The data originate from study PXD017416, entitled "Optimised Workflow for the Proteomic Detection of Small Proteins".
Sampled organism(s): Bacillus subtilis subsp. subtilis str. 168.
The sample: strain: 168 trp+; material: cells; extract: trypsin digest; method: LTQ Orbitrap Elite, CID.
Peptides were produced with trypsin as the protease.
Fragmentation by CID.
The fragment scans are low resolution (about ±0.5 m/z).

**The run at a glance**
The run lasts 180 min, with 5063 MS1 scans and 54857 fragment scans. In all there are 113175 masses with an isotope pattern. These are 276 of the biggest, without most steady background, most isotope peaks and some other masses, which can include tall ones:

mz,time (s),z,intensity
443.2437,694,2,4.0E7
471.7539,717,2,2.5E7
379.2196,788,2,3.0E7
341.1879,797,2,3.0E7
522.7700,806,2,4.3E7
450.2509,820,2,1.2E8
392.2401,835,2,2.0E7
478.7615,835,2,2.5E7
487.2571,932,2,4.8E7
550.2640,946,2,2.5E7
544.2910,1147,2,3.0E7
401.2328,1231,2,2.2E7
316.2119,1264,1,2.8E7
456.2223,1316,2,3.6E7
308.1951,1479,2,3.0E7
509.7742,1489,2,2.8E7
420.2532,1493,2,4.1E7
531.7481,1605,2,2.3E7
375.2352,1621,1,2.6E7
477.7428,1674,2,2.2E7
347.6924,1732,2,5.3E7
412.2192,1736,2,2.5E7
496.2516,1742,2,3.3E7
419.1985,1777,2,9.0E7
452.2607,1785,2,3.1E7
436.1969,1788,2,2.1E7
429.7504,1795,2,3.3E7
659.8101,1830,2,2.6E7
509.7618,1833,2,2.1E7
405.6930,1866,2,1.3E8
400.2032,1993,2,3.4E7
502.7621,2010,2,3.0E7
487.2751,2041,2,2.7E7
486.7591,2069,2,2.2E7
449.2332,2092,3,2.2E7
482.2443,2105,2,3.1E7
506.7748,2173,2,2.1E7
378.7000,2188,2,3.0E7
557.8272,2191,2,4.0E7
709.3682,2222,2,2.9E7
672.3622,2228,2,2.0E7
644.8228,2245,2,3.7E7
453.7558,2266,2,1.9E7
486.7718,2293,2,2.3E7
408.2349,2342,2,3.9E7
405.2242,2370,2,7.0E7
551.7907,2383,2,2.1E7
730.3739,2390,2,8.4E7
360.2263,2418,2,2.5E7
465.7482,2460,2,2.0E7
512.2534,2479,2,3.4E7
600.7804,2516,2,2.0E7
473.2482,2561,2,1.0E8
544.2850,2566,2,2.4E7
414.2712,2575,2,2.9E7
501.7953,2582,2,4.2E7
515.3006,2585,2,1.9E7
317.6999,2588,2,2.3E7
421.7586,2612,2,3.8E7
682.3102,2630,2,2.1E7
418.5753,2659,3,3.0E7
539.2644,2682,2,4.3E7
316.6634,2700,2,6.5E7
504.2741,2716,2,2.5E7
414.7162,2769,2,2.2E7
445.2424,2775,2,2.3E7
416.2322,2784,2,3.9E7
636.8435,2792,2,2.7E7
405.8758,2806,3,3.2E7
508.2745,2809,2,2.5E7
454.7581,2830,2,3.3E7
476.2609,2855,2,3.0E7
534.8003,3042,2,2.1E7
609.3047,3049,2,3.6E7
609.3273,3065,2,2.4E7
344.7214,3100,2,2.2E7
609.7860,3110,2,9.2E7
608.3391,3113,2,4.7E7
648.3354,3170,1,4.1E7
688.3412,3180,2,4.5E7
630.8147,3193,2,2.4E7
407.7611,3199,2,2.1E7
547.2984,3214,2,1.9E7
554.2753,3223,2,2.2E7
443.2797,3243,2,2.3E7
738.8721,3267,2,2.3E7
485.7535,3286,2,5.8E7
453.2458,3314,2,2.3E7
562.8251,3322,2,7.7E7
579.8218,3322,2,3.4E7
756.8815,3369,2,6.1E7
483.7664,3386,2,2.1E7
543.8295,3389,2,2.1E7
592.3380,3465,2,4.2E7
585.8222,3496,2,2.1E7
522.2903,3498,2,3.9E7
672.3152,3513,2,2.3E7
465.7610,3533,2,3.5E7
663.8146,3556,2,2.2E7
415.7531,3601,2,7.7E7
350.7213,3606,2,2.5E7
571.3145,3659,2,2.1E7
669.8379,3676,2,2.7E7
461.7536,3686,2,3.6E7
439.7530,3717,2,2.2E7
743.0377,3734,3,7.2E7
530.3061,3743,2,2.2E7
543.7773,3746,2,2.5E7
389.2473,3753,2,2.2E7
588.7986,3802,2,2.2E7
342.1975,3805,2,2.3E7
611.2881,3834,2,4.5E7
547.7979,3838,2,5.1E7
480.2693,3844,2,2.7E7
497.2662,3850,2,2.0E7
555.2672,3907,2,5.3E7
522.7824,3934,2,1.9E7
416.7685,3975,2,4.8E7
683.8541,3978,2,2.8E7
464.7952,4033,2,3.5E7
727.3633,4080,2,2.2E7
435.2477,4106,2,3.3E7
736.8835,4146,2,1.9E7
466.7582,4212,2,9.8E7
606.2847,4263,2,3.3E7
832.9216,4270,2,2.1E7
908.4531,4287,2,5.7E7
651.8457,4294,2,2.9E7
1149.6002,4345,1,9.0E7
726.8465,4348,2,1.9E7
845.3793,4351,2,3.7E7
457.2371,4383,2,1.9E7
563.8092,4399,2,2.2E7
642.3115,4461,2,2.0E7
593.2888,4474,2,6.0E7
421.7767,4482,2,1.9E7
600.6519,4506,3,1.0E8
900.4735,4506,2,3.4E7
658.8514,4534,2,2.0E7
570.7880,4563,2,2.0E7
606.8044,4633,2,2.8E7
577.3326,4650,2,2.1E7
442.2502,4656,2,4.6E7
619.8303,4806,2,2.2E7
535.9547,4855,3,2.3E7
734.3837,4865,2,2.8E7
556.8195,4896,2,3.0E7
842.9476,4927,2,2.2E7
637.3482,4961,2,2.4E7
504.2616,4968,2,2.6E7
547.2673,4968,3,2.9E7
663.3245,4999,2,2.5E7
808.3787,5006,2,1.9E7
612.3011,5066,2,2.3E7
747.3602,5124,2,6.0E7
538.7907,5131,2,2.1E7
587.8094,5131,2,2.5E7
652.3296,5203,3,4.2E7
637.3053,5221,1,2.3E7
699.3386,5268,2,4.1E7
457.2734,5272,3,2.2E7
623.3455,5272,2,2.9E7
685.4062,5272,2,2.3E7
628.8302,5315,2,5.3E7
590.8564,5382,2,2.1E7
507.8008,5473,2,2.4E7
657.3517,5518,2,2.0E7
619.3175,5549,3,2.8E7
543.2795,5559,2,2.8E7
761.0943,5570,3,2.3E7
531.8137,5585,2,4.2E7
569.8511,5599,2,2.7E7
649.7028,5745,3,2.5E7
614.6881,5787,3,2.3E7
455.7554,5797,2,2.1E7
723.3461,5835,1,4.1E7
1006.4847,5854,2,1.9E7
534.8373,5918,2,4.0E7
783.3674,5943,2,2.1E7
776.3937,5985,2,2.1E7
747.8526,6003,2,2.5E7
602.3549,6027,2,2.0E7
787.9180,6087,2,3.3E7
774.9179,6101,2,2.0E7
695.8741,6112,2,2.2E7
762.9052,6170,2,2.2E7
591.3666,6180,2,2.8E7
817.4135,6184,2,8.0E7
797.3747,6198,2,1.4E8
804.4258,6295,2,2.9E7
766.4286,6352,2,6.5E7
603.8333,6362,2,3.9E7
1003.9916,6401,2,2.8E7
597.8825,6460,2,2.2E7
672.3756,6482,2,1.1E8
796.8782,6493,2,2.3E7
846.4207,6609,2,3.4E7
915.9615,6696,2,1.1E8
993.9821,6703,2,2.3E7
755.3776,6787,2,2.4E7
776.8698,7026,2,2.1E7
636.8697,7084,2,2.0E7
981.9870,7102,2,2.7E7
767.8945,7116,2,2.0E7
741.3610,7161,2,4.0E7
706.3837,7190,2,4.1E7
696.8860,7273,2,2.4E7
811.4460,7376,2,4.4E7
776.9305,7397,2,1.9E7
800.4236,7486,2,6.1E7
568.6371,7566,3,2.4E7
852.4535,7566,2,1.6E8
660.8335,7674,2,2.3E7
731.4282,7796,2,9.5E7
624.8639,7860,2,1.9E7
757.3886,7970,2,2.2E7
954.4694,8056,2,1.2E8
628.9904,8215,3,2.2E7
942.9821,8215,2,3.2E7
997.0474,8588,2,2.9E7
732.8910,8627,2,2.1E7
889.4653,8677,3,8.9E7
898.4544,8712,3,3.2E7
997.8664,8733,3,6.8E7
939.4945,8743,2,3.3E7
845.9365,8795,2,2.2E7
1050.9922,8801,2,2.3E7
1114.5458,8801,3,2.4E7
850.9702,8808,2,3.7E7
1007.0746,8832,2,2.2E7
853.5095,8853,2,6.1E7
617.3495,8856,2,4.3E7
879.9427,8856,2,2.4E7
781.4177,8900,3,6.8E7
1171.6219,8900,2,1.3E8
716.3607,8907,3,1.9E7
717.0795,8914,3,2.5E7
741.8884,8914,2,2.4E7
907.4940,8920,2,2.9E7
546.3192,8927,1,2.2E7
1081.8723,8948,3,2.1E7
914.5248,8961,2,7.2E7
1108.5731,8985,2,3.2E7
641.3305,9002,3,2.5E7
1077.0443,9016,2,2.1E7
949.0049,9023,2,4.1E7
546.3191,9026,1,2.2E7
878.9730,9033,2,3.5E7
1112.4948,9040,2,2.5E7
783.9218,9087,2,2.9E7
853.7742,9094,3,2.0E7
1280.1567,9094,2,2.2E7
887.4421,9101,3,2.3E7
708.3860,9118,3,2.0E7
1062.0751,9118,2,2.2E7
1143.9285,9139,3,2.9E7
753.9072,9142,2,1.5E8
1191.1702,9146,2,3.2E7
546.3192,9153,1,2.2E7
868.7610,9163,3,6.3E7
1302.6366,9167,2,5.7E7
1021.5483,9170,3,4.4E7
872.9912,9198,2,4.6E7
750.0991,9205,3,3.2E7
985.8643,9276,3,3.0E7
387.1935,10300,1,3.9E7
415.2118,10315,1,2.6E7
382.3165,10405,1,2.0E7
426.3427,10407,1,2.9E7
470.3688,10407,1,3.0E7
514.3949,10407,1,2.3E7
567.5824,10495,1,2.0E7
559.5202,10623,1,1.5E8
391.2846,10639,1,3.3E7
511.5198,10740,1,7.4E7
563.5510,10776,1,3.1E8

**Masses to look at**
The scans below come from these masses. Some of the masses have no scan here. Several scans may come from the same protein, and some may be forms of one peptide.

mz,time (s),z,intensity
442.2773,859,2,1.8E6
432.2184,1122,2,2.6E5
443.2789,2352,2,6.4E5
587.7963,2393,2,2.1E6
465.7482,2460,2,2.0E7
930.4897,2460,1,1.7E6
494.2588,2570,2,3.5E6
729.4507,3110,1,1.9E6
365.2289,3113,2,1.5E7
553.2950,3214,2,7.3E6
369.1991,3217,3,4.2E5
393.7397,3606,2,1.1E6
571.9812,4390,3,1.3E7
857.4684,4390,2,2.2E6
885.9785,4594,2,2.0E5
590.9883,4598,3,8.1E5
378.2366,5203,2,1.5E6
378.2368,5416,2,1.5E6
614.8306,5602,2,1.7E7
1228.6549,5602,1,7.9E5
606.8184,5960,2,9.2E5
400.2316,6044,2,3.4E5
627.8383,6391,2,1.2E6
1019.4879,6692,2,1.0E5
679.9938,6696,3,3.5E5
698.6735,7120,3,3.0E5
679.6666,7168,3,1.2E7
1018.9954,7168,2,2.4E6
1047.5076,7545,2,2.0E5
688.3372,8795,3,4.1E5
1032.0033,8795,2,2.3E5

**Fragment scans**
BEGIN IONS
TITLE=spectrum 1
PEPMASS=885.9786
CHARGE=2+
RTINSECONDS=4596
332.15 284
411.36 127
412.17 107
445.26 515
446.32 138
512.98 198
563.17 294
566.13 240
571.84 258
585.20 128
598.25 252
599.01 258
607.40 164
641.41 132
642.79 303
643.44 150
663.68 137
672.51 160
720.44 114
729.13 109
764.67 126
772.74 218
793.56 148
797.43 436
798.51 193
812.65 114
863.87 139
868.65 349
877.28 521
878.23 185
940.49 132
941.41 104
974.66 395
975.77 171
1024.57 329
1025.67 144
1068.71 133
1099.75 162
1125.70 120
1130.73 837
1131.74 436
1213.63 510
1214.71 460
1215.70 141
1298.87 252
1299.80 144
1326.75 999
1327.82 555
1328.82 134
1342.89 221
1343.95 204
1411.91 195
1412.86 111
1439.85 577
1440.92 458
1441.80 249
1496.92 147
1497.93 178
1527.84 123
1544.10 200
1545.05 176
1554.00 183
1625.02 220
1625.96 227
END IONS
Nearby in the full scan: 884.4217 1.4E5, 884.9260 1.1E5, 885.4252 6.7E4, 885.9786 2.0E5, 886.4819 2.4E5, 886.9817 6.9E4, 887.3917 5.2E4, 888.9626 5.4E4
Explained peaks: b12 at 1326.75, y11 at 1130.73, b13 at 1439.85, b12 isotope at 1327.82, parent-H2O 2+ at 877.28, y5 at 445.26, b11 at 1213.63, b11 isotope at 1214.71, b13 isotope at 1440.92, y11 isotope at 1131.74, b7 at 797.43, y10 at 974.66, b9-NH3 at 1024.57, y4 at 332.15, b10 2+ at 571.84, y11 2+ at 566.13, y13 at 1342.89, b16 or y16-H2O at 1625.02, y15 2+ at 772.74, y13 isotope at 1343.95, b7 isotope at 798.51, b15 at 1554.00, y10 isotope at 975.77, b11 2+ at 607.40, b14 at 1496.92, b9-NH3 isotope at 1025.67, y5 isotope at 446.32, b6 at 641.41, b4-H2O at 411.36, y14 2+ at 729.13
Possible peptides:
1. (cam)-AVSNPDRPFTAIIGGAK	favoured
Protein: Phosphoglycerate kinase (pgk, P40924), if the peptide is right

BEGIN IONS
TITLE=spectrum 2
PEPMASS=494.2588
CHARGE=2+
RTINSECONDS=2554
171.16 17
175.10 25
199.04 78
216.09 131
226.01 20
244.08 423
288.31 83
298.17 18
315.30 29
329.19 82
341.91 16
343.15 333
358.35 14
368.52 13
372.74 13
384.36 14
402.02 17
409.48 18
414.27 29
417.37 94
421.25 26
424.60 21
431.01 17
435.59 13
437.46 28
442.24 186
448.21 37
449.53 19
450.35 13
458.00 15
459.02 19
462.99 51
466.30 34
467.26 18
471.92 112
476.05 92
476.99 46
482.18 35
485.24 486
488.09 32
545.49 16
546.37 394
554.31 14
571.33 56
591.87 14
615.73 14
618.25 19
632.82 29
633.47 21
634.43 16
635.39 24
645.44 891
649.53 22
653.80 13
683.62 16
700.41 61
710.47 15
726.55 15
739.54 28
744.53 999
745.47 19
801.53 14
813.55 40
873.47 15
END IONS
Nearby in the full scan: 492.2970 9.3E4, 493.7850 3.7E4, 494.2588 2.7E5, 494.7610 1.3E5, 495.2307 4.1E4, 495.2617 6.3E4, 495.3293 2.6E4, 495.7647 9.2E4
Explained peaks: y6 at 744.53, y5 at 645.44, parent-H2O 2+ at 485.24, b2 at 244.08, y4 at 546.37, b3 at 343.15, b4 at 442.24, a2 at 216.09, y3 at 417.37, y2 at 288.31, b6 at 700.41, b5 at 571.33, b7 at 813.55, a4 at 414.27, a3 at 315.30, y7 2+ at 437.46, y1 at 175.10, y6 isotope at 745.47
Possible peptides:
1. (cam)-GEVVEELR	favoured
Protein: Phosphoglycerate kinase (pgk, P40924), if the peptide is right

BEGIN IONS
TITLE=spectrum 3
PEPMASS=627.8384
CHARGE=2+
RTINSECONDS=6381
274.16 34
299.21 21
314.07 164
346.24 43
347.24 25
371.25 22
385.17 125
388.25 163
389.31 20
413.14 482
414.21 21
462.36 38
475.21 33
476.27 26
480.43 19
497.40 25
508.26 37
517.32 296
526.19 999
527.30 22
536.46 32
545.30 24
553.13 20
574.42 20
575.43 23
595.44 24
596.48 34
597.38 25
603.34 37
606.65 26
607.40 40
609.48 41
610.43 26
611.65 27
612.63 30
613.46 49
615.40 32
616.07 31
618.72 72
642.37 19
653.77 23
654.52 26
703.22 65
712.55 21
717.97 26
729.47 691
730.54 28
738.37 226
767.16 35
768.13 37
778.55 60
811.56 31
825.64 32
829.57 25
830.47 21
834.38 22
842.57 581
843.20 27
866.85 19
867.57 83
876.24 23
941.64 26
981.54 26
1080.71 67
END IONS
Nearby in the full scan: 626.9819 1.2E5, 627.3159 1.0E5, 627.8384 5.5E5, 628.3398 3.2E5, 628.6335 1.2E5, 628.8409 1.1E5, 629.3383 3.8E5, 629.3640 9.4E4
Explained peaks: b5 at 526.19, y6 at 729.47, y7 at 842.57, b4 at 413.14, y4 at 517.32, b7 at 738.37, b3 at 314.07, y3 at 388.25, a4 at 385.17, b8 at 867.57, b10 at 1080.71, b6-H2O at 607.40, b5-H2O at 508.26, y2 at 274.16, y6 isotope at 730.54, b9 at 981.54, y8 at 941.64, y3-NH3 at 371.25, b5 isotope at 527.30, b4 isotope at 414.21, y3 isotope at 389.31
Possible peptides:
1. (+26)-DGDVLVLENVR	probable
Protein: Phosphoglycerate kinase (pgk, P40924)

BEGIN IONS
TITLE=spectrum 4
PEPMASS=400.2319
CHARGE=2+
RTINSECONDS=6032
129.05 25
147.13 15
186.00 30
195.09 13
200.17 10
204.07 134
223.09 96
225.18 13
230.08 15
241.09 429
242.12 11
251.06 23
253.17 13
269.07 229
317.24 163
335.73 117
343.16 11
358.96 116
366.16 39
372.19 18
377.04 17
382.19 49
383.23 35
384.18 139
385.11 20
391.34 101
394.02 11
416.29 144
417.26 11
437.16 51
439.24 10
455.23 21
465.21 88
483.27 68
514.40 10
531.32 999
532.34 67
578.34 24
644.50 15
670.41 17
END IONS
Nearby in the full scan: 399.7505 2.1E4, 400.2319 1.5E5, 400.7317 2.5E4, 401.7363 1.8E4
Explained peaks: y5 at 531.32, a2 at 241.09, b2 at 269.07, y3 at 317.24, y4 at 416.29, b3 at 384.18, y2 at 204.07, parent-H2O 2+ at 391.34, b4-H2O at 465.21, b4 at 483.27, y5 isotope at 532.34, b3-H2O at 366.16, y1-H2O at 129.05, b5-H2O at 578.34, b2-H2O at 251.06, a4 at 455.23, b3 isotope at 385.11, y1 at 147.13, y4 isotope at 417.26
Possible peptides:
1. (+26)-ELDVLGK	uncertain
Protein: Phosphoglycerate kinase (pgk, P40924), if the peptide is right

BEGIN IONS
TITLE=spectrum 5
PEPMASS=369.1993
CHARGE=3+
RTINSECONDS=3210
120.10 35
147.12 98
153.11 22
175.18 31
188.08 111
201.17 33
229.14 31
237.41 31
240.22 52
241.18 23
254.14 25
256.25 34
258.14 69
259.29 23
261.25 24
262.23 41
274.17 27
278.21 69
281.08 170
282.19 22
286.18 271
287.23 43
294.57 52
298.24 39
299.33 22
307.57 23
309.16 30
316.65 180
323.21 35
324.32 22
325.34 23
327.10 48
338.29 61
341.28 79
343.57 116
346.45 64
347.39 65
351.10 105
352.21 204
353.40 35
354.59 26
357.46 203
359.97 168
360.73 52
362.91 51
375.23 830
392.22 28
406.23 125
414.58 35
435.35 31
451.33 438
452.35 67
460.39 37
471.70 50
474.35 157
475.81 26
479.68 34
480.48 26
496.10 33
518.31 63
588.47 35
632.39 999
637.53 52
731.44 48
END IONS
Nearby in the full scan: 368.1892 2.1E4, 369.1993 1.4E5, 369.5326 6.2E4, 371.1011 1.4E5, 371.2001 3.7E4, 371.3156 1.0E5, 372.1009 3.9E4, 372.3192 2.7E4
Explained peaks: b5 at 632.39, y3 at 375.23, b6-H2O 2+ at 357.46, b5 2+ at 316.65, y6-NH3 2+ at 359.97, y4 at 474.35, y3 2+ at 188.08, y1 at 147.12, y2 at 278.21, b4 at 518.31, b6 at 731.44, immonium F at 120.10, b2 at 256.25
Possible peptides:
1. RVDFNVPMK	secure
Protein: Phosphoglycerate kinase (pgk, P40924)

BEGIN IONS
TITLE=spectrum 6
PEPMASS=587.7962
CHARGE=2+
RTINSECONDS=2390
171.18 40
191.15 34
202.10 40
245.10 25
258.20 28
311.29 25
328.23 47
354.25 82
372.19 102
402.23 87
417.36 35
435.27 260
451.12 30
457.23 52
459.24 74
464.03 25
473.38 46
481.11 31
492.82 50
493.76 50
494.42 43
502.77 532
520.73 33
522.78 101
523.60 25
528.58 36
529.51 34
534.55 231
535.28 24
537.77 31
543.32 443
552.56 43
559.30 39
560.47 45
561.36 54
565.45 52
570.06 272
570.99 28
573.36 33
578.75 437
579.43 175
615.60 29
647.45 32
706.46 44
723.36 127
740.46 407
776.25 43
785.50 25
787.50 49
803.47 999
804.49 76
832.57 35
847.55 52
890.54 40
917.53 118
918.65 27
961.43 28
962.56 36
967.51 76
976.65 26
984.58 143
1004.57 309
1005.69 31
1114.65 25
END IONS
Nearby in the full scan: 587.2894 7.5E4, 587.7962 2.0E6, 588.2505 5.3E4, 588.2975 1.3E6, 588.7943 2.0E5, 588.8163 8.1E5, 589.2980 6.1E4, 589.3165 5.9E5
Explained peaks: y7 at 803.47, y9 2+ at 502.77, b10 2+ or y10-H2O 2+ at 543.32, parent-H2O 2+ at 578.75, b7 at 740.46, y9 at 1004.57, y4 at 435.27, b10-H2O 2+ at 534.55, b9 at 984.58, b7-NH3 at 723.36, y8 at 917.53, b4 at 372.19, y7 2+ at 402.23, b4-H2O at 354.25, b9-NH3 at 967.51, y7 isotope at 804.49, y6 at 706.46, b2 at 171.18, y4-H2O at 417.36, y2 at 191.15, y5-H2O at 573.36, y9 isotope at 1005.69, b3 at 258.20, y8 isotope at 918.65, y7-H2O at 785.50
Possible peptides:
1. AVSNPDRPFTA	secure
Protein: Phosphoglycerate kinase (pgk, P40924)

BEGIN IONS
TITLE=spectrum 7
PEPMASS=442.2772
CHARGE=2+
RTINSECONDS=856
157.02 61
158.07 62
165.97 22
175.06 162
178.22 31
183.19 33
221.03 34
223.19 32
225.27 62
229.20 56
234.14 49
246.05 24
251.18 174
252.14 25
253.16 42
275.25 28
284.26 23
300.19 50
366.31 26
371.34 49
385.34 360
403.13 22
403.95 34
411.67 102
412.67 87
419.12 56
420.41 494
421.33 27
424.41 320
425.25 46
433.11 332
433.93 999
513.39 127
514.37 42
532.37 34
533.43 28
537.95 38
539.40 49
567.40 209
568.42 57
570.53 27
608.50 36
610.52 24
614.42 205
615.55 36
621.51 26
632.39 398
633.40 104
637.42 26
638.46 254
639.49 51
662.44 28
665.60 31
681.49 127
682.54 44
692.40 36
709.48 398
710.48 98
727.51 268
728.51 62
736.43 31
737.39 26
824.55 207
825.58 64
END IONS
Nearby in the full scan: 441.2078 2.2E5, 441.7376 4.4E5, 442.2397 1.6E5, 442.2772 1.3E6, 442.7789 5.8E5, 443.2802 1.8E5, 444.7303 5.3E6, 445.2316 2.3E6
Explained peaks: b7 at 709.48, parent-H2O 2+ at 433.11, y7 at 727.51, b6 at 638.46, b5 at 567.40, y6 at 614.42, y1 at 175.06, a7 at 681.49, y5 at 513.39, y7 isotope at 728.51, b5 isotope at 568.42, y2-NH3 at 229.20, b6 isotope at 639.49, y3-NH3 at 300.19, b3 at 371.34, a5 at 539.40, b2-NH3 at 253.16, y5 isotope at 514.37, y6 isotope at 615.55, b7-NH3 at 692.40, b6-NH3 at 621.51
Possible peptides:
1. RLTPVAAR	secure
Protein: Phosphoglycerate kinase (pgk, P40924)

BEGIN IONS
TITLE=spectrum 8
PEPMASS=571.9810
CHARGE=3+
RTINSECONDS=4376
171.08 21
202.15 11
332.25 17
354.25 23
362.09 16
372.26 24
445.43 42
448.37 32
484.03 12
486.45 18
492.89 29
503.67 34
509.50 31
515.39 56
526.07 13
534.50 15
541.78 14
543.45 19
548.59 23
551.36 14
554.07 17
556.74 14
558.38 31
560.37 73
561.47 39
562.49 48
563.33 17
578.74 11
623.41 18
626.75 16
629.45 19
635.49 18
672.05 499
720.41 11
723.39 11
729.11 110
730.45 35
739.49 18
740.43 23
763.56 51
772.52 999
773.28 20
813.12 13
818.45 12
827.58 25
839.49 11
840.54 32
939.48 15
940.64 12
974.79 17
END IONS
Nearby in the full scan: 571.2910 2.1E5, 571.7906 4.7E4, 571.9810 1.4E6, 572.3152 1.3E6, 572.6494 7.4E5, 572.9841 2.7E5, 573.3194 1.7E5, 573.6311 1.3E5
Compared with scan 6, this peptide measures about 539.34 Da heavier. The peaks in common include that scan's b2, b4 and b7. Shifted by that mass, divided by the ion's charge: scan 6's y2 to 730.45 (y8 here), y7 2+ to 672.05 (y13 2+ here), y9 2+ to 772.52 (y15 2+ here).
Explained peaks: y15 2+ at 772.52, y13 2+ at 672.05, y14 2+ at 729.11, y15 3+ at 515.39, y15-H2O 2+ at 763.56, y5 at 445.43, y8 at 730.45, y13 3+ at 448.37, y6 at 558.38, b9 2+ at 492.89, b4 at 372.26, b7 at 740.43, b4-H2O at 354.25, b2 at 171.08
Possible peptides:
1. AVSNPDRPFTAIIGGAK	secure
Protein: Phosphoglycerate kinase (pgk, P40924)

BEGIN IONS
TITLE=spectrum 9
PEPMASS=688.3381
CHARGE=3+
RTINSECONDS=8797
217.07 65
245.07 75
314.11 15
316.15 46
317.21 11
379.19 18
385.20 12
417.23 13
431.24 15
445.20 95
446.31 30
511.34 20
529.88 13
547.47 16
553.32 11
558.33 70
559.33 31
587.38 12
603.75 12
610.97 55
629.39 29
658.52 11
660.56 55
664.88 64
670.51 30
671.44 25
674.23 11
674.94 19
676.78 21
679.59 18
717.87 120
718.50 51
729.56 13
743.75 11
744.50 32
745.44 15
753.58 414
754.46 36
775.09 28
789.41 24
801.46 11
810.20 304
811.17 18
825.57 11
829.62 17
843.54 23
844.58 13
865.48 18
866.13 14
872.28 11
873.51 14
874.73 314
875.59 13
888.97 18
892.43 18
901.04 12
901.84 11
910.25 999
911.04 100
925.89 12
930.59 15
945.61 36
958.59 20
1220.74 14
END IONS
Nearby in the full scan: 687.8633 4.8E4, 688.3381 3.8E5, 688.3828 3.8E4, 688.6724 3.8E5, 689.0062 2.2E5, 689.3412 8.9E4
Explained peaks: y17 2+ at 910.25, y14 2+ at 753.58, y16 2+ at 874.73, y15 2+ at 810.20, y13 2+ at 717.87, b4 at 445.20, b2 at 245.07, b5 at 558.33, a2 at 217.07, y12 2+ at 660.56, y11 2+ at 610.97, b3 at 316.15, b5 isotope at 559.33, b4 isotope at 446.31, b6 at 629.39, b8 at 843.54, y5 at 511.34, b8 isotope at 844.58
Possible peptides:
1. (+26)-AFAELADVYVNDAFGAAHR	probable
Protein: Phosphoglycerate kinase (pgk, P40924)

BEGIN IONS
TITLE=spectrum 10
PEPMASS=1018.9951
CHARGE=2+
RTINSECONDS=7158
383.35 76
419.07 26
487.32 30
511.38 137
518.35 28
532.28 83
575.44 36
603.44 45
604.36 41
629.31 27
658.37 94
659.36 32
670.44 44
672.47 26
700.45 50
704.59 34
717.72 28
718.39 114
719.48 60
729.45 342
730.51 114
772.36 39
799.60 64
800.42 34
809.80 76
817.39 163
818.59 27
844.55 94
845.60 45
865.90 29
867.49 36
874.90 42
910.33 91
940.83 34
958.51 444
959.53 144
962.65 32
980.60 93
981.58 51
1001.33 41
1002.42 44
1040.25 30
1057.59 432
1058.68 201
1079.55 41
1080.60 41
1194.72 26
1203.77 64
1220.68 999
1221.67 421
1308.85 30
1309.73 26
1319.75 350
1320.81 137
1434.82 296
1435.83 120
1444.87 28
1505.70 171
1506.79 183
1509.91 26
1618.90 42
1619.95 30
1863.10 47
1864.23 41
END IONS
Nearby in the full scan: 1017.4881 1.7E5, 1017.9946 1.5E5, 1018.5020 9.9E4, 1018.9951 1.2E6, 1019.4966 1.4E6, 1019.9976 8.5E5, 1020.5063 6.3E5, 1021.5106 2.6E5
Against scan 9, this peptide measures about 26.02 Da lighter. The peaks in common include that scan's y5 and y17 2+. Moved by the same mass: scan 9's b5 to 532.28, b6 to 603.44, b8 to 817.39.
Explained peaks: y11 at 1220.68, y9 at 958.51, y10 at 1057.59, y11 isotope at 1221.67, y12 at 1319.75, y7 at 729.45, y13 at 1434.82, y10 isotope at 1058.68, y14 isotope at 1506.79, y14 at 1505.70, b8 at 817.39, y9 isotope at 959.53, y5 at 511.38, y12 isotope at 1320.81, y13 isotope at 1435.83, b7 at 718.39, y7 isotope at 730.51, y8 at 844.55, y6 at 658.37, b9 at 980.60, y17 2+ at 910.33, b5 at 532.28, y3 at 383.35, b8-H2O at 799.60, b7 isotope at 719.48, b9 isotope at 981.58, b7-H2O at 700.45, b6 at 603.44, y8 isotope at 845.60, y15 at 1618.90, b10 at 1079.55, a6 at 575.44, y6 isotope at 659.36, b9-H2O at 962.65, y15 isotope at 1619.95
Possible peptides:
1. AFAELADVYVNDAFGAAHR	secure
Protein: Phosphoglycerate kinase (pgk, P40924)

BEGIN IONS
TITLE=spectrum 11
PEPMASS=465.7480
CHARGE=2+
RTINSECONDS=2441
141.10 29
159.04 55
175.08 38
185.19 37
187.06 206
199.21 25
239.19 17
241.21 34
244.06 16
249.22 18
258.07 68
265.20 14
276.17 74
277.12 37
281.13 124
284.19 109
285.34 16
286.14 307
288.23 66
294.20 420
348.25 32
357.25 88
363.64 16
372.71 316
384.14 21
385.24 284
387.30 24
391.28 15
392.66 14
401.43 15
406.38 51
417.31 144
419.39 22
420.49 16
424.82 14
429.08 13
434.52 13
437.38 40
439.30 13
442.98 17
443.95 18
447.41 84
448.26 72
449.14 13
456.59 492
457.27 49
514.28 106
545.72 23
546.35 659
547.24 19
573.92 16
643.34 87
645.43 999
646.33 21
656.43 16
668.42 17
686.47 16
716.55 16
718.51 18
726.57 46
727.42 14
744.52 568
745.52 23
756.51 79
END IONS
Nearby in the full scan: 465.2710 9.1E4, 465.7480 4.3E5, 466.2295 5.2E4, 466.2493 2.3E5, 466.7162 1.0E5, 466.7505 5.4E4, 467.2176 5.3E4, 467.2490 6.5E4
Explained peaks: y5 at 645.43, y4 at 546.35, y6 at 744.52, parent-H2O 2+ at 456.59, y6 2+ at 372.71, b3 at 286.14, b4 at 385.24, b2 at 187.06, y3 at 417.31, b5 at 514.28, a4 at 357.25, b6 at 643.34, b7 at 756.51, y2 at 288.23, a2 at 159.04, y6-H2O at 726.57, y7 2+ at 437.38, y1 at 175.08, y6 isotope at 745.52, y5 isotope at 646.33, y4 isotope at 547.24
Possible peptides:
1. GEVVEELR	secure
Protein: Phosphoglycerate kinase (pgk, P40924)

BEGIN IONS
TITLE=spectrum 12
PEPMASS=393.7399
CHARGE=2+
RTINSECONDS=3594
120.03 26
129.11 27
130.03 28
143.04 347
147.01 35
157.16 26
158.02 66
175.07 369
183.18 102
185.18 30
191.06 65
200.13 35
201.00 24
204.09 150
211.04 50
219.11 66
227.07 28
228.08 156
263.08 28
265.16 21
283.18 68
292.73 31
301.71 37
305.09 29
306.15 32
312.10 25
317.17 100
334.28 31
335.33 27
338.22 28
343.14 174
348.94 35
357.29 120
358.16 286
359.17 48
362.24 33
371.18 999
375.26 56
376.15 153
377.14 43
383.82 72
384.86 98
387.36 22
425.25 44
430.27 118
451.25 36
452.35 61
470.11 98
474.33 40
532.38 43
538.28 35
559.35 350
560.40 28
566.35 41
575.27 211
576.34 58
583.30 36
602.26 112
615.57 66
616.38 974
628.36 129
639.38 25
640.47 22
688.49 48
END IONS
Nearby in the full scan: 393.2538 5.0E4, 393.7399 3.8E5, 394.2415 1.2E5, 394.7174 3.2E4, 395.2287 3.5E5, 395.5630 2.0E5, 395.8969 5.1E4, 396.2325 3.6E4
Explained peaks: y6 at 616.38, y5 at 559.35, a1 at 143.04, b2 at 228.08, y2 at 204.09, b3 at 357.29, y4 at 430.27, y3 at 317.17, b4 at 470.11, parent-H2O 2+ at 384.86, b5 at 583.30, a2 at 200.13, y1 at 147.01, y1-NH3 at 130.03, y5 isotope at 560.40, y1-H2O at 129.11
Possible peptides:
1. (cam)-LGELLGK	favoured
Protein: Phosphoglycerate kinase (pgk, P40924) (or a close relative), if the peptide is right

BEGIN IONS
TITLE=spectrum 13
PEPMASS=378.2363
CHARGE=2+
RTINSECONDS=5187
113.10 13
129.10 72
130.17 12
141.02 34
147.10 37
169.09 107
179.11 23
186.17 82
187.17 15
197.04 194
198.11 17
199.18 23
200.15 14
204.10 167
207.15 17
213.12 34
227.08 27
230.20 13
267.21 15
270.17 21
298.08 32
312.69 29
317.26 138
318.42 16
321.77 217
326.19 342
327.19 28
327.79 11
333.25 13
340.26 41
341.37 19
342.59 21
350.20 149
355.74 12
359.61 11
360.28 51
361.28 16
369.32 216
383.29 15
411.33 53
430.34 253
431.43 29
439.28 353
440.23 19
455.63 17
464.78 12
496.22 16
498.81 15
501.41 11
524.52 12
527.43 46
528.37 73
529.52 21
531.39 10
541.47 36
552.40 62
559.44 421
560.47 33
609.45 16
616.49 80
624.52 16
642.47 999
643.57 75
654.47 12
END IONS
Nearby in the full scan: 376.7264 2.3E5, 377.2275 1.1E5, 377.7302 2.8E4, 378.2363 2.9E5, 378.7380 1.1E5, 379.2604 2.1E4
Explained peaks: y5 at 559.44, b4 at 439.28, b3 at 326.19, y4 at 430.34, parent-H2O 2+ at 369.32, b2 at 197.04, y2 at 204.10, y3 at 317.26, a2 at 169.09, y2-H2O at 186.17, y6 at 616.49, y1-H2O at 129.10, b5 at 552.40, a4 at 411.33, y1 at 147.10, y5 isotope at 560.47, y4 isotope at 431.43, b2-H2O at 179.11, b4 isotope at 440.23
Possible peptides:
1. (+26)-LGELLGK	uncertain
Protein: Phosphoglycerate kinase (pgk, P40924) (or a close relative), if the peptide is right

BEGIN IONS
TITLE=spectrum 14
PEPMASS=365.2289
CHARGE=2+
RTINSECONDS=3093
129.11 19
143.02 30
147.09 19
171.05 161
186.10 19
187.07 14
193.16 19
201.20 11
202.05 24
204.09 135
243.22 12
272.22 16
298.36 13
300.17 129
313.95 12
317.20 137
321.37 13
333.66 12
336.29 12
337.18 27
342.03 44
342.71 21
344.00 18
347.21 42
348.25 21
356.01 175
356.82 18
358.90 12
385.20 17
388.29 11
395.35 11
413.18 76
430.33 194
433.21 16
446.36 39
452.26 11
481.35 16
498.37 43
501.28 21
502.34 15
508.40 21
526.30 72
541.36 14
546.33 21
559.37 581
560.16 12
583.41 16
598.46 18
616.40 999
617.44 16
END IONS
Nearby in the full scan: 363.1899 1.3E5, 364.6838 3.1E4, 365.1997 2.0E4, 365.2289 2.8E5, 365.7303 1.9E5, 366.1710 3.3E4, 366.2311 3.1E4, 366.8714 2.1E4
Explained peaks: y6 at 616.40, y5 at 559.37, y4 at 430.33, parent-H2O 2+ at 356.01, b2 at 171.05, y3 at 317.20, y2 at 204.09, b3 at 300.17, b4 at 413.18, b5 at 526.30, a5 at 498.37, a2 at 143.02, b5-H2O at 508.40, y6 isotope at 617.44
Possible peptides:
1. LGELLGK	secure
Protein: Phosphoglycerate kinase (pgk, P40924) (or a close relative)

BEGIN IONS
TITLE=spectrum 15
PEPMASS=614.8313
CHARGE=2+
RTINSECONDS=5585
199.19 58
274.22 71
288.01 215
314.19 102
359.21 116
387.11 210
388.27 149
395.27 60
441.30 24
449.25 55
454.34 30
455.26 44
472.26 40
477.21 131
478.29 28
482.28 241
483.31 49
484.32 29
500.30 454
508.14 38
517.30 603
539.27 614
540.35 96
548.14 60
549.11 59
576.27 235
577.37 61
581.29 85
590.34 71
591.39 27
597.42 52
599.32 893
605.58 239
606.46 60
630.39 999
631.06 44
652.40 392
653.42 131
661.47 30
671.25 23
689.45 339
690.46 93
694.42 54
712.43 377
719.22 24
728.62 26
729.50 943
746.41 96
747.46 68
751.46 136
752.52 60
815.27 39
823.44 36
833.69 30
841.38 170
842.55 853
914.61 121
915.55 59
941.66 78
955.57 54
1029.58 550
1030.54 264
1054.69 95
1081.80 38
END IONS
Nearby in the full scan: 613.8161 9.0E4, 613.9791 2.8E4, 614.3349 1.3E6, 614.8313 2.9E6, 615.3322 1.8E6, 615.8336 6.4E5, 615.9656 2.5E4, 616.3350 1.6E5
Against scan 3, this peptide measures about 26.01 Da lighter. The peaks in common include that scan's y2, y3, y4, y6, y7 and y8. Moved by the same mass: scan 3's b3 to 288.01, b4 to 387.11, b5 to 500.30, b7 to 712.43, b8 to 841.38.
Explained peaks: y5 at 630.39, y6 at 729.50, b6 at 599.32, y7 at 842.55, y4 at 517.30, b5 at 500.30, b7 at 712.43, b5-H2O at 482.28, b3 at 288.01, b4 at 387.11, b8 at 841.38, y3 at 388.27, a4 at 359.21, b10 at 1054.69, b6-H2O at 581.29, y8 at 941.66, y2 at 274.22, b9 at 955.57, b7-H2O at 694.42, b5-H2O isotope at 483.31, a5 at 472.26, b8-H2O at 823.44
Possible peptides:
1. DGDVLVLENVR	secure
Protein: Phosphoglycerate kinase (pgk, P40924)

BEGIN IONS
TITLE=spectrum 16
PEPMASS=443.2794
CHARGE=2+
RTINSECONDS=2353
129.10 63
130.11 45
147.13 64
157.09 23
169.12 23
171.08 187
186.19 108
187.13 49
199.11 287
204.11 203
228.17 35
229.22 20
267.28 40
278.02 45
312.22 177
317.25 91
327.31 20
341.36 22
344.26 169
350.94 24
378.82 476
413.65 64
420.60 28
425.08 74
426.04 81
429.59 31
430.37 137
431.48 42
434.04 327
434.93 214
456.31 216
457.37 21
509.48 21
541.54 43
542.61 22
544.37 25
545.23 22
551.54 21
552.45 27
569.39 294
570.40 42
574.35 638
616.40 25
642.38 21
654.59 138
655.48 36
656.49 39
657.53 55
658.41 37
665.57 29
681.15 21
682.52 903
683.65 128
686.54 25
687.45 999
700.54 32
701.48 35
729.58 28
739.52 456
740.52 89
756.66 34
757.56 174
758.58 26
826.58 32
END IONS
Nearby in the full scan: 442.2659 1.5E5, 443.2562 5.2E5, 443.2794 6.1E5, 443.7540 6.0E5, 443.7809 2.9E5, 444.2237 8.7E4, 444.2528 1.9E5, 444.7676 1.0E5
Against scan 14, this peptide measures about 156.10 Da heavier. Shared peaks include that scan's y2, y3, y4 and y6. Moved by the same mass: scan 14's b2 to 327.31 (b3 here), b3 to 456.31 (b4 here), b4 to 569.39 (b5 here), b5 to 682.52 (b6 here).
Explained peaks: b6 at 682.52, b7 at 739.52, parent-H2O 2+ at 434.04, b5 at 569.39, b4 at 456.31, y2 at 204.11, y4 at 430.37, b6 isotope at 683.65, y2-H2O at 186.19, y3 at 317.25, b7 isotope at 740.52, y1 at 147.13, b5 isotope at 570.40, y4 isotope at 431.48, y7 at 729.58, b5-NH3 at 552.45, y6 at 616.40, b4 isotope at 457.37, b3 at 327.31
Possible peptides:
1. RLGELLGK	secure
Protein: Phosphoglycerate kinase (pgk, P40924)

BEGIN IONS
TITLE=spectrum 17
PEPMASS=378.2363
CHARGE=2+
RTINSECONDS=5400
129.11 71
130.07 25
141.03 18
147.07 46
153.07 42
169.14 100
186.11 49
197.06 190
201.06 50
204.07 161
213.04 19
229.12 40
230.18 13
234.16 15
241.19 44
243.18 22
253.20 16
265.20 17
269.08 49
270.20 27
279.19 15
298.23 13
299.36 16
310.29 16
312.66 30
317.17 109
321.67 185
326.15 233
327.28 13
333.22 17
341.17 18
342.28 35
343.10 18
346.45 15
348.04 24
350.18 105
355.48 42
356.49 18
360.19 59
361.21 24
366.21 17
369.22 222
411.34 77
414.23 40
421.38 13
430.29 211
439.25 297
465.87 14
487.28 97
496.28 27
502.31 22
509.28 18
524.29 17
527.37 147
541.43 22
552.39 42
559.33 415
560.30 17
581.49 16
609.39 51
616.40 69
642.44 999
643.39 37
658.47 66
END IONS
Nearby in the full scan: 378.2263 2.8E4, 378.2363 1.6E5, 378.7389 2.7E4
Against scan 14, this peptide measures about 26.01 Da heavier. Recurring here: scan 14's y2, y3, y4, y5 and y6. Moved by the same mass: that scan's b2 to 197.06, b3 to 326.15, b4 to 439.25, b5 to 552.39.
Explained peaks: y5 at 559.33, b4 at 439.25, b3 at 326.15, parent-H2O 2+ at 369.22, y4 at 430.29, b2 at 197.06, y2 at 204.07, y3 at 317.17, a2 at 169.14, y1-H2O at 129.11, y6 at 616.40, b6 at 609.39, y2-H2O at 186.11, y1 at 147.07, b5 at 552.39, y5 isotope at 560.30
Possible peptides:
1. (+26)-LGELLGK	favoured
Protein: Phosphoglycerate kinase (pgk, P40924) (or a close relative), if the peptide is right

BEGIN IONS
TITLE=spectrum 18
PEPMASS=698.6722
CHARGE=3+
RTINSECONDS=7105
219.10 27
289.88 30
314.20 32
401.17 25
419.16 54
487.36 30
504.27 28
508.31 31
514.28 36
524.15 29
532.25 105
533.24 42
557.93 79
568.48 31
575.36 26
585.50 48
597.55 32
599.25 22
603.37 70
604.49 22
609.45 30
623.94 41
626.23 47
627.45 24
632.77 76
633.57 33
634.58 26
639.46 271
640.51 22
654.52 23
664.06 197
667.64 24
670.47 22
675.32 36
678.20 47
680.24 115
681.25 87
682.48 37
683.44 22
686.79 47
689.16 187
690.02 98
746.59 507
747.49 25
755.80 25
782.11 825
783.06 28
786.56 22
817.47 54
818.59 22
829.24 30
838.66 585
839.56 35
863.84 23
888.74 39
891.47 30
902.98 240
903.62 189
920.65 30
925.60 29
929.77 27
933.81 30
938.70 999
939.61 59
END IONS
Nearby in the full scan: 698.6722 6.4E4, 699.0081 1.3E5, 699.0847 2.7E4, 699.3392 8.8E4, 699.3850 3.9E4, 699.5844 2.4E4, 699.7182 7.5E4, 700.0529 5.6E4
Compared with scan 10, this peptide measures about 57.02 Da heavier. The peaks in common include that scan's b5, b6 and b8. Moved by the same mass, divided by the ion's charge: scan 10's y7 to 786.56, y17 2+ to 938.70.
Explained peaks: y17 2+ at 938.70, y14 2+ at 782.11, y15 2+ at 838.66, y13 2+ at 746.59, y11 2+ at 639.46, y16 2+ at 902.98, y12 2+ at 689.16, y12-H2O 2+ or y12-NH3 2+ at 680.24, b5 at 532.25, y10 2+ at 557.93, b6 at 603.37, b8 at 817.47, b4 at 419.16, b5 isotope at 533.24, b5-H2O at 514.28, y9 2+ at 508.31, b2 at 219.10, b8 isotope at 818.59, y7 at 786.56, b6 isotope at 604.49
Possible peptides:
1. AFAELADVYVNDAFGAAH(cam)R	favoured
Protein: Phosphoglycerate kinase (pgk, P40924), if the peptide is right

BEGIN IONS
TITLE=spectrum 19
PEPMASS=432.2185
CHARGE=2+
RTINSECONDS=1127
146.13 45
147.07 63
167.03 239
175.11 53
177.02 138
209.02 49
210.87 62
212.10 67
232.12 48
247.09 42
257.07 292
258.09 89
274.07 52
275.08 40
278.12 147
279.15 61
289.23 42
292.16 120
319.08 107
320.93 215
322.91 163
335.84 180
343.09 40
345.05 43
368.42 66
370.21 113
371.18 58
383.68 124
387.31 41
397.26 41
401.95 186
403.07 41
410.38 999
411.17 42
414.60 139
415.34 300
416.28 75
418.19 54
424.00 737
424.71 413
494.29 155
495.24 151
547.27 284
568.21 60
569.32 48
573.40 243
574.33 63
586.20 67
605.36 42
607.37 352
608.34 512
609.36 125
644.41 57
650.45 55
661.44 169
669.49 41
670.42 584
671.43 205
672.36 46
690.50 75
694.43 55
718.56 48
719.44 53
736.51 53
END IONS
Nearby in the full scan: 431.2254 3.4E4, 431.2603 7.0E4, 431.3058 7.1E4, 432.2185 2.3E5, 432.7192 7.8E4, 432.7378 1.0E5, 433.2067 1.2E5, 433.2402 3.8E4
Explained peaks: y5 at 607.37, b2 at 257.07, y4 at 494.29, y2 at 278.12, b3 at 370.21, b5 at 586.20, y1 at 147.07, b5-H2O at 568.21
Possible peptides:
1. (cam)-AQISEMK	probable
Protein: Phosphoglycerate kinase (pgk, P40924)

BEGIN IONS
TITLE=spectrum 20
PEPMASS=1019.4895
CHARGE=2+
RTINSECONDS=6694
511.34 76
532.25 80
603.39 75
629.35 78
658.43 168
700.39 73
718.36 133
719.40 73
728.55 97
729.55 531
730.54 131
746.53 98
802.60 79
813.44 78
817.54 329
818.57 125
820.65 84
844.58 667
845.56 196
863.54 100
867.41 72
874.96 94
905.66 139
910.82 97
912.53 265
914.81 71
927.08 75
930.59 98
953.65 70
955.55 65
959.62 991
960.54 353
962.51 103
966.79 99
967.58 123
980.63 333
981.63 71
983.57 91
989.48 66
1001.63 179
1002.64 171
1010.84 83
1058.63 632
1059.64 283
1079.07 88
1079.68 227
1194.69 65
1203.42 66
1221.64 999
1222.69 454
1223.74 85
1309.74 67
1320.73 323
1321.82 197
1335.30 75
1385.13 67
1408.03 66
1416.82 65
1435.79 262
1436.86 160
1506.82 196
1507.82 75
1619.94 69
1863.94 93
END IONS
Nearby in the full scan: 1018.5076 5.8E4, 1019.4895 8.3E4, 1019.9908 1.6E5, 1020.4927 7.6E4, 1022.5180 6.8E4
Compared with scan 10, this peptide measures about 0.99 Da heavier. Shared peaks include scan 10's b8, b9, b10, y5, y6, y7, y8 and y17 2+.
Explained peaks: y11 at 1221.64, y9 at 959.62, y8 at 844.58, y10 at 1058.63, y7 at 729.55, y11 isotope at 1222.69, y9 isotope at 960.54, b9 at 980.63, b8 at 817.54, y12 at 1320.73, y10 isotope at 1059.64, y13 at 1435.79, b10 at 1079.68, y12 isotope at 1321.82, y14 at 1506.82, y8 isotope at 845.56, y6 at 658.43, y13 isotope at 1436.86, b7 at 718.36, y7 isotope at 730.54, b8 isotope at 818.57, b9-H2O at 962.51, y17 2+ at 910.82, y16 2+ at 874.96, b18 at 1863.94, parent-H2O 2+ at 1010.84, b5 at 532.25, y5 at 511.34, y14 isotope at 1507.82, b6 at 603.39, b7 isotope at 719.40, b7-H2O at 700.39, b9 isotope at 981.63, y15 at 1619.94, b12 at 1309.74, b11 at 1194.69
Possible peptides:
1. AFAELADVYVN(deam)DAFGAAHR	secure
Protein: Phosphoglycerate kinase (pgk, P40924)

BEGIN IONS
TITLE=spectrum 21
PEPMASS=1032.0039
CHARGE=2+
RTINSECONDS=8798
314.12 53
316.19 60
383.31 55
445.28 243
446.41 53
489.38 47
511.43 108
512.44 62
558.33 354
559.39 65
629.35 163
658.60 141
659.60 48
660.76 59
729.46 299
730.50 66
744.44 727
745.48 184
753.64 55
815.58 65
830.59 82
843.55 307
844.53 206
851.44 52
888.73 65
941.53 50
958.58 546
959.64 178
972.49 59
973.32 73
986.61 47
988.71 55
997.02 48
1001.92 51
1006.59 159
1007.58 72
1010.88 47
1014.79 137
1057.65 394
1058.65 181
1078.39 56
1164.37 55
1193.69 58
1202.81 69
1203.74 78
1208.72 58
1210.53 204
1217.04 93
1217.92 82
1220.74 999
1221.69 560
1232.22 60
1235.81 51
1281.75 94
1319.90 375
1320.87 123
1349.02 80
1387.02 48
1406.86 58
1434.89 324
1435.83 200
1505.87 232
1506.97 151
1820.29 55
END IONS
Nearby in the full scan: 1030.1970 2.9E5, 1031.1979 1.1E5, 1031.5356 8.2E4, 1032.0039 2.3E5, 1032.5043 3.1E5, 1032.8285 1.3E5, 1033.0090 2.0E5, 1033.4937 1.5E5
Same neutral mass as scan 9, in a different charge state and at about the same time. The peaks in common include that scan's b3, b4, b5, b6, b8, y5 and y14 2+.
Explained peaks: y11 at 1220.74, b7 at 744.44, y11 isotope at 1221.69, y9 at 958.58, y10 at 1057.65, y12 at 1319.90, b5 at 558.33, y13 at 1434.89, b8 at 843.55, y7 at 729.46, b4 at 445.28, y14 at 1505.87, y8 at 844.53, y13 isotope at 1435.83, b7 isotope at 745.48, y10 isotope at 1058.65, y9 isotope at 959.64, b6 at 629.35, b9 at 1006.59, y14 isotope at 1506.97, y6 at 658.60, y12 isotope at 1320.87, y5 at 511.43, y11-NH3 at 1203.74, b9 isotope at 1007.58, y7 isotope at 730.50, b5 isotope at 559.39, a8 at 815.58, b3 at 316.19, y3 at 383.31, y14 2+ at 753.64, b9-H2O at 988.71, b4 isotope at 446.41, y9-NH3 at 941.53, y6 isotope at 659.60
Possible peptides:
1. (+26)-AFAELADVYVNDAFGAAHR	probable
Protein: Phosphoglycerate kinase (pgk, P40924)

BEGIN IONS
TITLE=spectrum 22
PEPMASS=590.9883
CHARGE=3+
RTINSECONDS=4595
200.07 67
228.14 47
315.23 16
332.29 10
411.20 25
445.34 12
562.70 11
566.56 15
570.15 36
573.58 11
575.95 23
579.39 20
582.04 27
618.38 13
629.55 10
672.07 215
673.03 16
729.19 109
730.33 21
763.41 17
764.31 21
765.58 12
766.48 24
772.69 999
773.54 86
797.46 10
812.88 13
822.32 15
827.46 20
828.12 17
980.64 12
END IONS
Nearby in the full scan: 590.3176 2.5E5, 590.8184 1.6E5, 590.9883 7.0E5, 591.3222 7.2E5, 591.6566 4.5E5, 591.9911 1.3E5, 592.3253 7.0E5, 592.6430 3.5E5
Against scan 8, this peptide measures about 57.02 Da heavier. The peaks in common include scan 8's y13 2+, y14 2+ and y15 2+. Shifted by that mass: that scan's b2 to 228.14.
Explained peaks: y15 2+ at 772.69, y13 2+ at 672.07, y14 2+ at 729.19, b2 at 228.14, b4-H2O at 411.20
Possible peptides:
1. (cam)-AVSNPDRPFTAIIGGAK	probable
Protein: Phosphoglycerate kinase (pgk, P40924)

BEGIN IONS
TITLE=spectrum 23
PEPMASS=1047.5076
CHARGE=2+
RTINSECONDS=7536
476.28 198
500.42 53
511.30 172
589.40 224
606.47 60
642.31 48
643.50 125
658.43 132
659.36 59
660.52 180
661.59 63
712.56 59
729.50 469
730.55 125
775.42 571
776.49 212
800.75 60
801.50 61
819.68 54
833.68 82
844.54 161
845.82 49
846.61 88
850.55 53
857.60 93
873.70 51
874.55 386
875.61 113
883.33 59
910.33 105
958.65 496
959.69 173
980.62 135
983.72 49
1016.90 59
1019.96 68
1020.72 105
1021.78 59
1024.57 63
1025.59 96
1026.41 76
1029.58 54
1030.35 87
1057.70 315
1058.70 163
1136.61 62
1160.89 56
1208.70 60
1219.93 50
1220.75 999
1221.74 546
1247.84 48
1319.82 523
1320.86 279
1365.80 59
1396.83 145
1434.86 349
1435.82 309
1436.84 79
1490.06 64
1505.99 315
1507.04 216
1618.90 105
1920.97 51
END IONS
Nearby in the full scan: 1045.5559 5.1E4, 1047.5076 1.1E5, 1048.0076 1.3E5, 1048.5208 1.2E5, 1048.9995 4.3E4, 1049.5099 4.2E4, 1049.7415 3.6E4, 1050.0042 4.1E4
Against scan 10, the neutral mass is about 57.02 Da heavier. The peaks in common include that scan's y9, y10, y11, y12, y13, y14, y15 and y17 2+. Moved by the same mass: scan 10's b5 to 589.40, b6 to 660.52, b7 to 775.42, b8 to 874.55, b10 to 1136.61.
Explained peaks: y11 at 1220.75, b7 at 775.42, y11 isotope at 1221.74, y12 at 1319.82, y9 at 958.65, y7 at 729.50, b8 at 874.55, y13 at 1434.86, y14 at 1505.99, y10 at 1057.70, y13 isotope at 1435.82, y12 isotope at 1320.86, b5 at 589.40, y14 isotope at 1507.04, b7 isotope at 776.49, b4 at 476.28, b6 at 660.52, y9 isotope at 959.69, y5 at 511.30, y10 isotope at 1058.70, y8 at 844.54, y6 at 658.43, y7 isotope at 730.55, b8 isotope at 875.61, y15 at 1618.90, y17 2+ at 910.33, a8 at 846.61, b6 isotope at 661.59, b10 at 1136.61, b12 at 1365.80, y6 isotope at 659.36, y7-NH3 at 712.56, y18 2+ at 983.72, b6-H2O at 642.31
Possible peptides:
1. (cam)-AFAELADVYVNDAFGAAHR	favoured
Protein: Phosphoglycerate kinase (pgk, P40924), if the peptide is right

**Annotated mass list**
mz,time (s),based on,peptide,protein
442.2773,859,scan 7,RLTPVAAR,pgk
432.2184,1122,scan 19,(cam)-AQISEMK,pgk
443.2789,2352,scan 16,RLGELLGK,pgk
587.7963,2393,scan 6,AVSNPDRPFTA,pgk
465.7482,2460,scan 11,GEVVEELR,pgk
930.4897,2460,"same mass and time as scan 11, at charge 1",GEVVEELR,pgk
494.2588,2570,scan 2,(cam)-GEVVEELR (uncertain),"pgk, if the peptide is right"
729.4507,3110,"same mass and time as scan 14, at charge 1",LGELLGK,pgk (or a close relative)
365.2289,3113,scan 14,LGELLGK,pgk (or a close relative)
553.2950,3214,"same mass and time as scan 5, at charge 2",RVDFNVPMK,pgk
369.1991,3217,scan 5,RVDFNVPMK,pgk
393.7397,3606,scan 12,(cam)-LGELLGK (uncertain),"pgk (or a close relative), if the peptide is right"
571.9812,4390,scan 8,AVSNPDRPFTAIIGGAK,pgk
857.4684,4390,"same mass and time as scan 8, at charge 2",AVSNPDRPFTAIIGGAK,pgk
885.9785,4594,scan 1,(cam)-AVSNPDRPFTAIIGGAK (uncertain),"pgk, if the peptide is right"
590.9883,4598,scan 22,(cam)-AVSNPDRPFTAIIGGAK,pgk
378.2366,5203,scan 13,(+26)-LGELLGK (uncertain),"pgk (or a close relative), if the peptide is right"
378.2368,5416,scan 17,(+26)-LGELLGK (uncertain),"pgk (or a close relative), if the peptide is right"
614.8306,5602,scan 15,DGDVLVLENVR,pgk
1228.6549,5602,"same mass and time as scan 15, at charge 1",DGDVLVLENVR,pgk
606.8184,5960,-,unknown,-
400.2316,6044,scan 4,(+26)-ELDVLGK (uncertain),"pgk, if the peptide is right"
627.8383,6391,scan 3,(+26)-DGDVLVLENVR,pgk
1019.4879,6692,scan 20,AFAELADVYVN(deam)DAFGAAHR,pgk
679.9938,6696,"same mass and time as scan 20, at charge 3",AFAELADVYVN(deam)DAFGAAHR,pgk
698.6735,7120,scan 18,AFAELADVYVNDAFGAAH(cam)R (uncertain),"pgk, if the peptide is right"
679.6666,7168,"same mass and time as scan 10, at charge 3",AFAELADVYVNDAFGAAHR,pgk
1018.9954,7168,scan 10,AFAELADVYVNDAFGAAHR,pgk
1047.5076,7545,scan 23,(cam)-AFAELADVYVNDAFGAAHR (uncertain),"pgk, if the peptide is right"
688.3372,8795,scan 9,(+26)-AFAELADVYVNDAFGAAHR,pgk
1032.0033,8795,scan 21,(+26)-AFAELADVYVNDAFGAAHR,pgk

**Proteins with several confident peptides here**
- Scans 3, 5, 6, 7, 8, 9, 10, 11, 14, 15, 16, 19, 20, 21 and 22: 10 peptides of Phosphoglycerate kinase (pgk, P40924). These scans cover residues 19-27, 65-86, 101-118, 133-151 and 181-197 of its 394 residues. 1 of the peptides could also come from a close relative. Scans 1, 2, 4, 12, 13, 17, 18 and 23 may belong here too.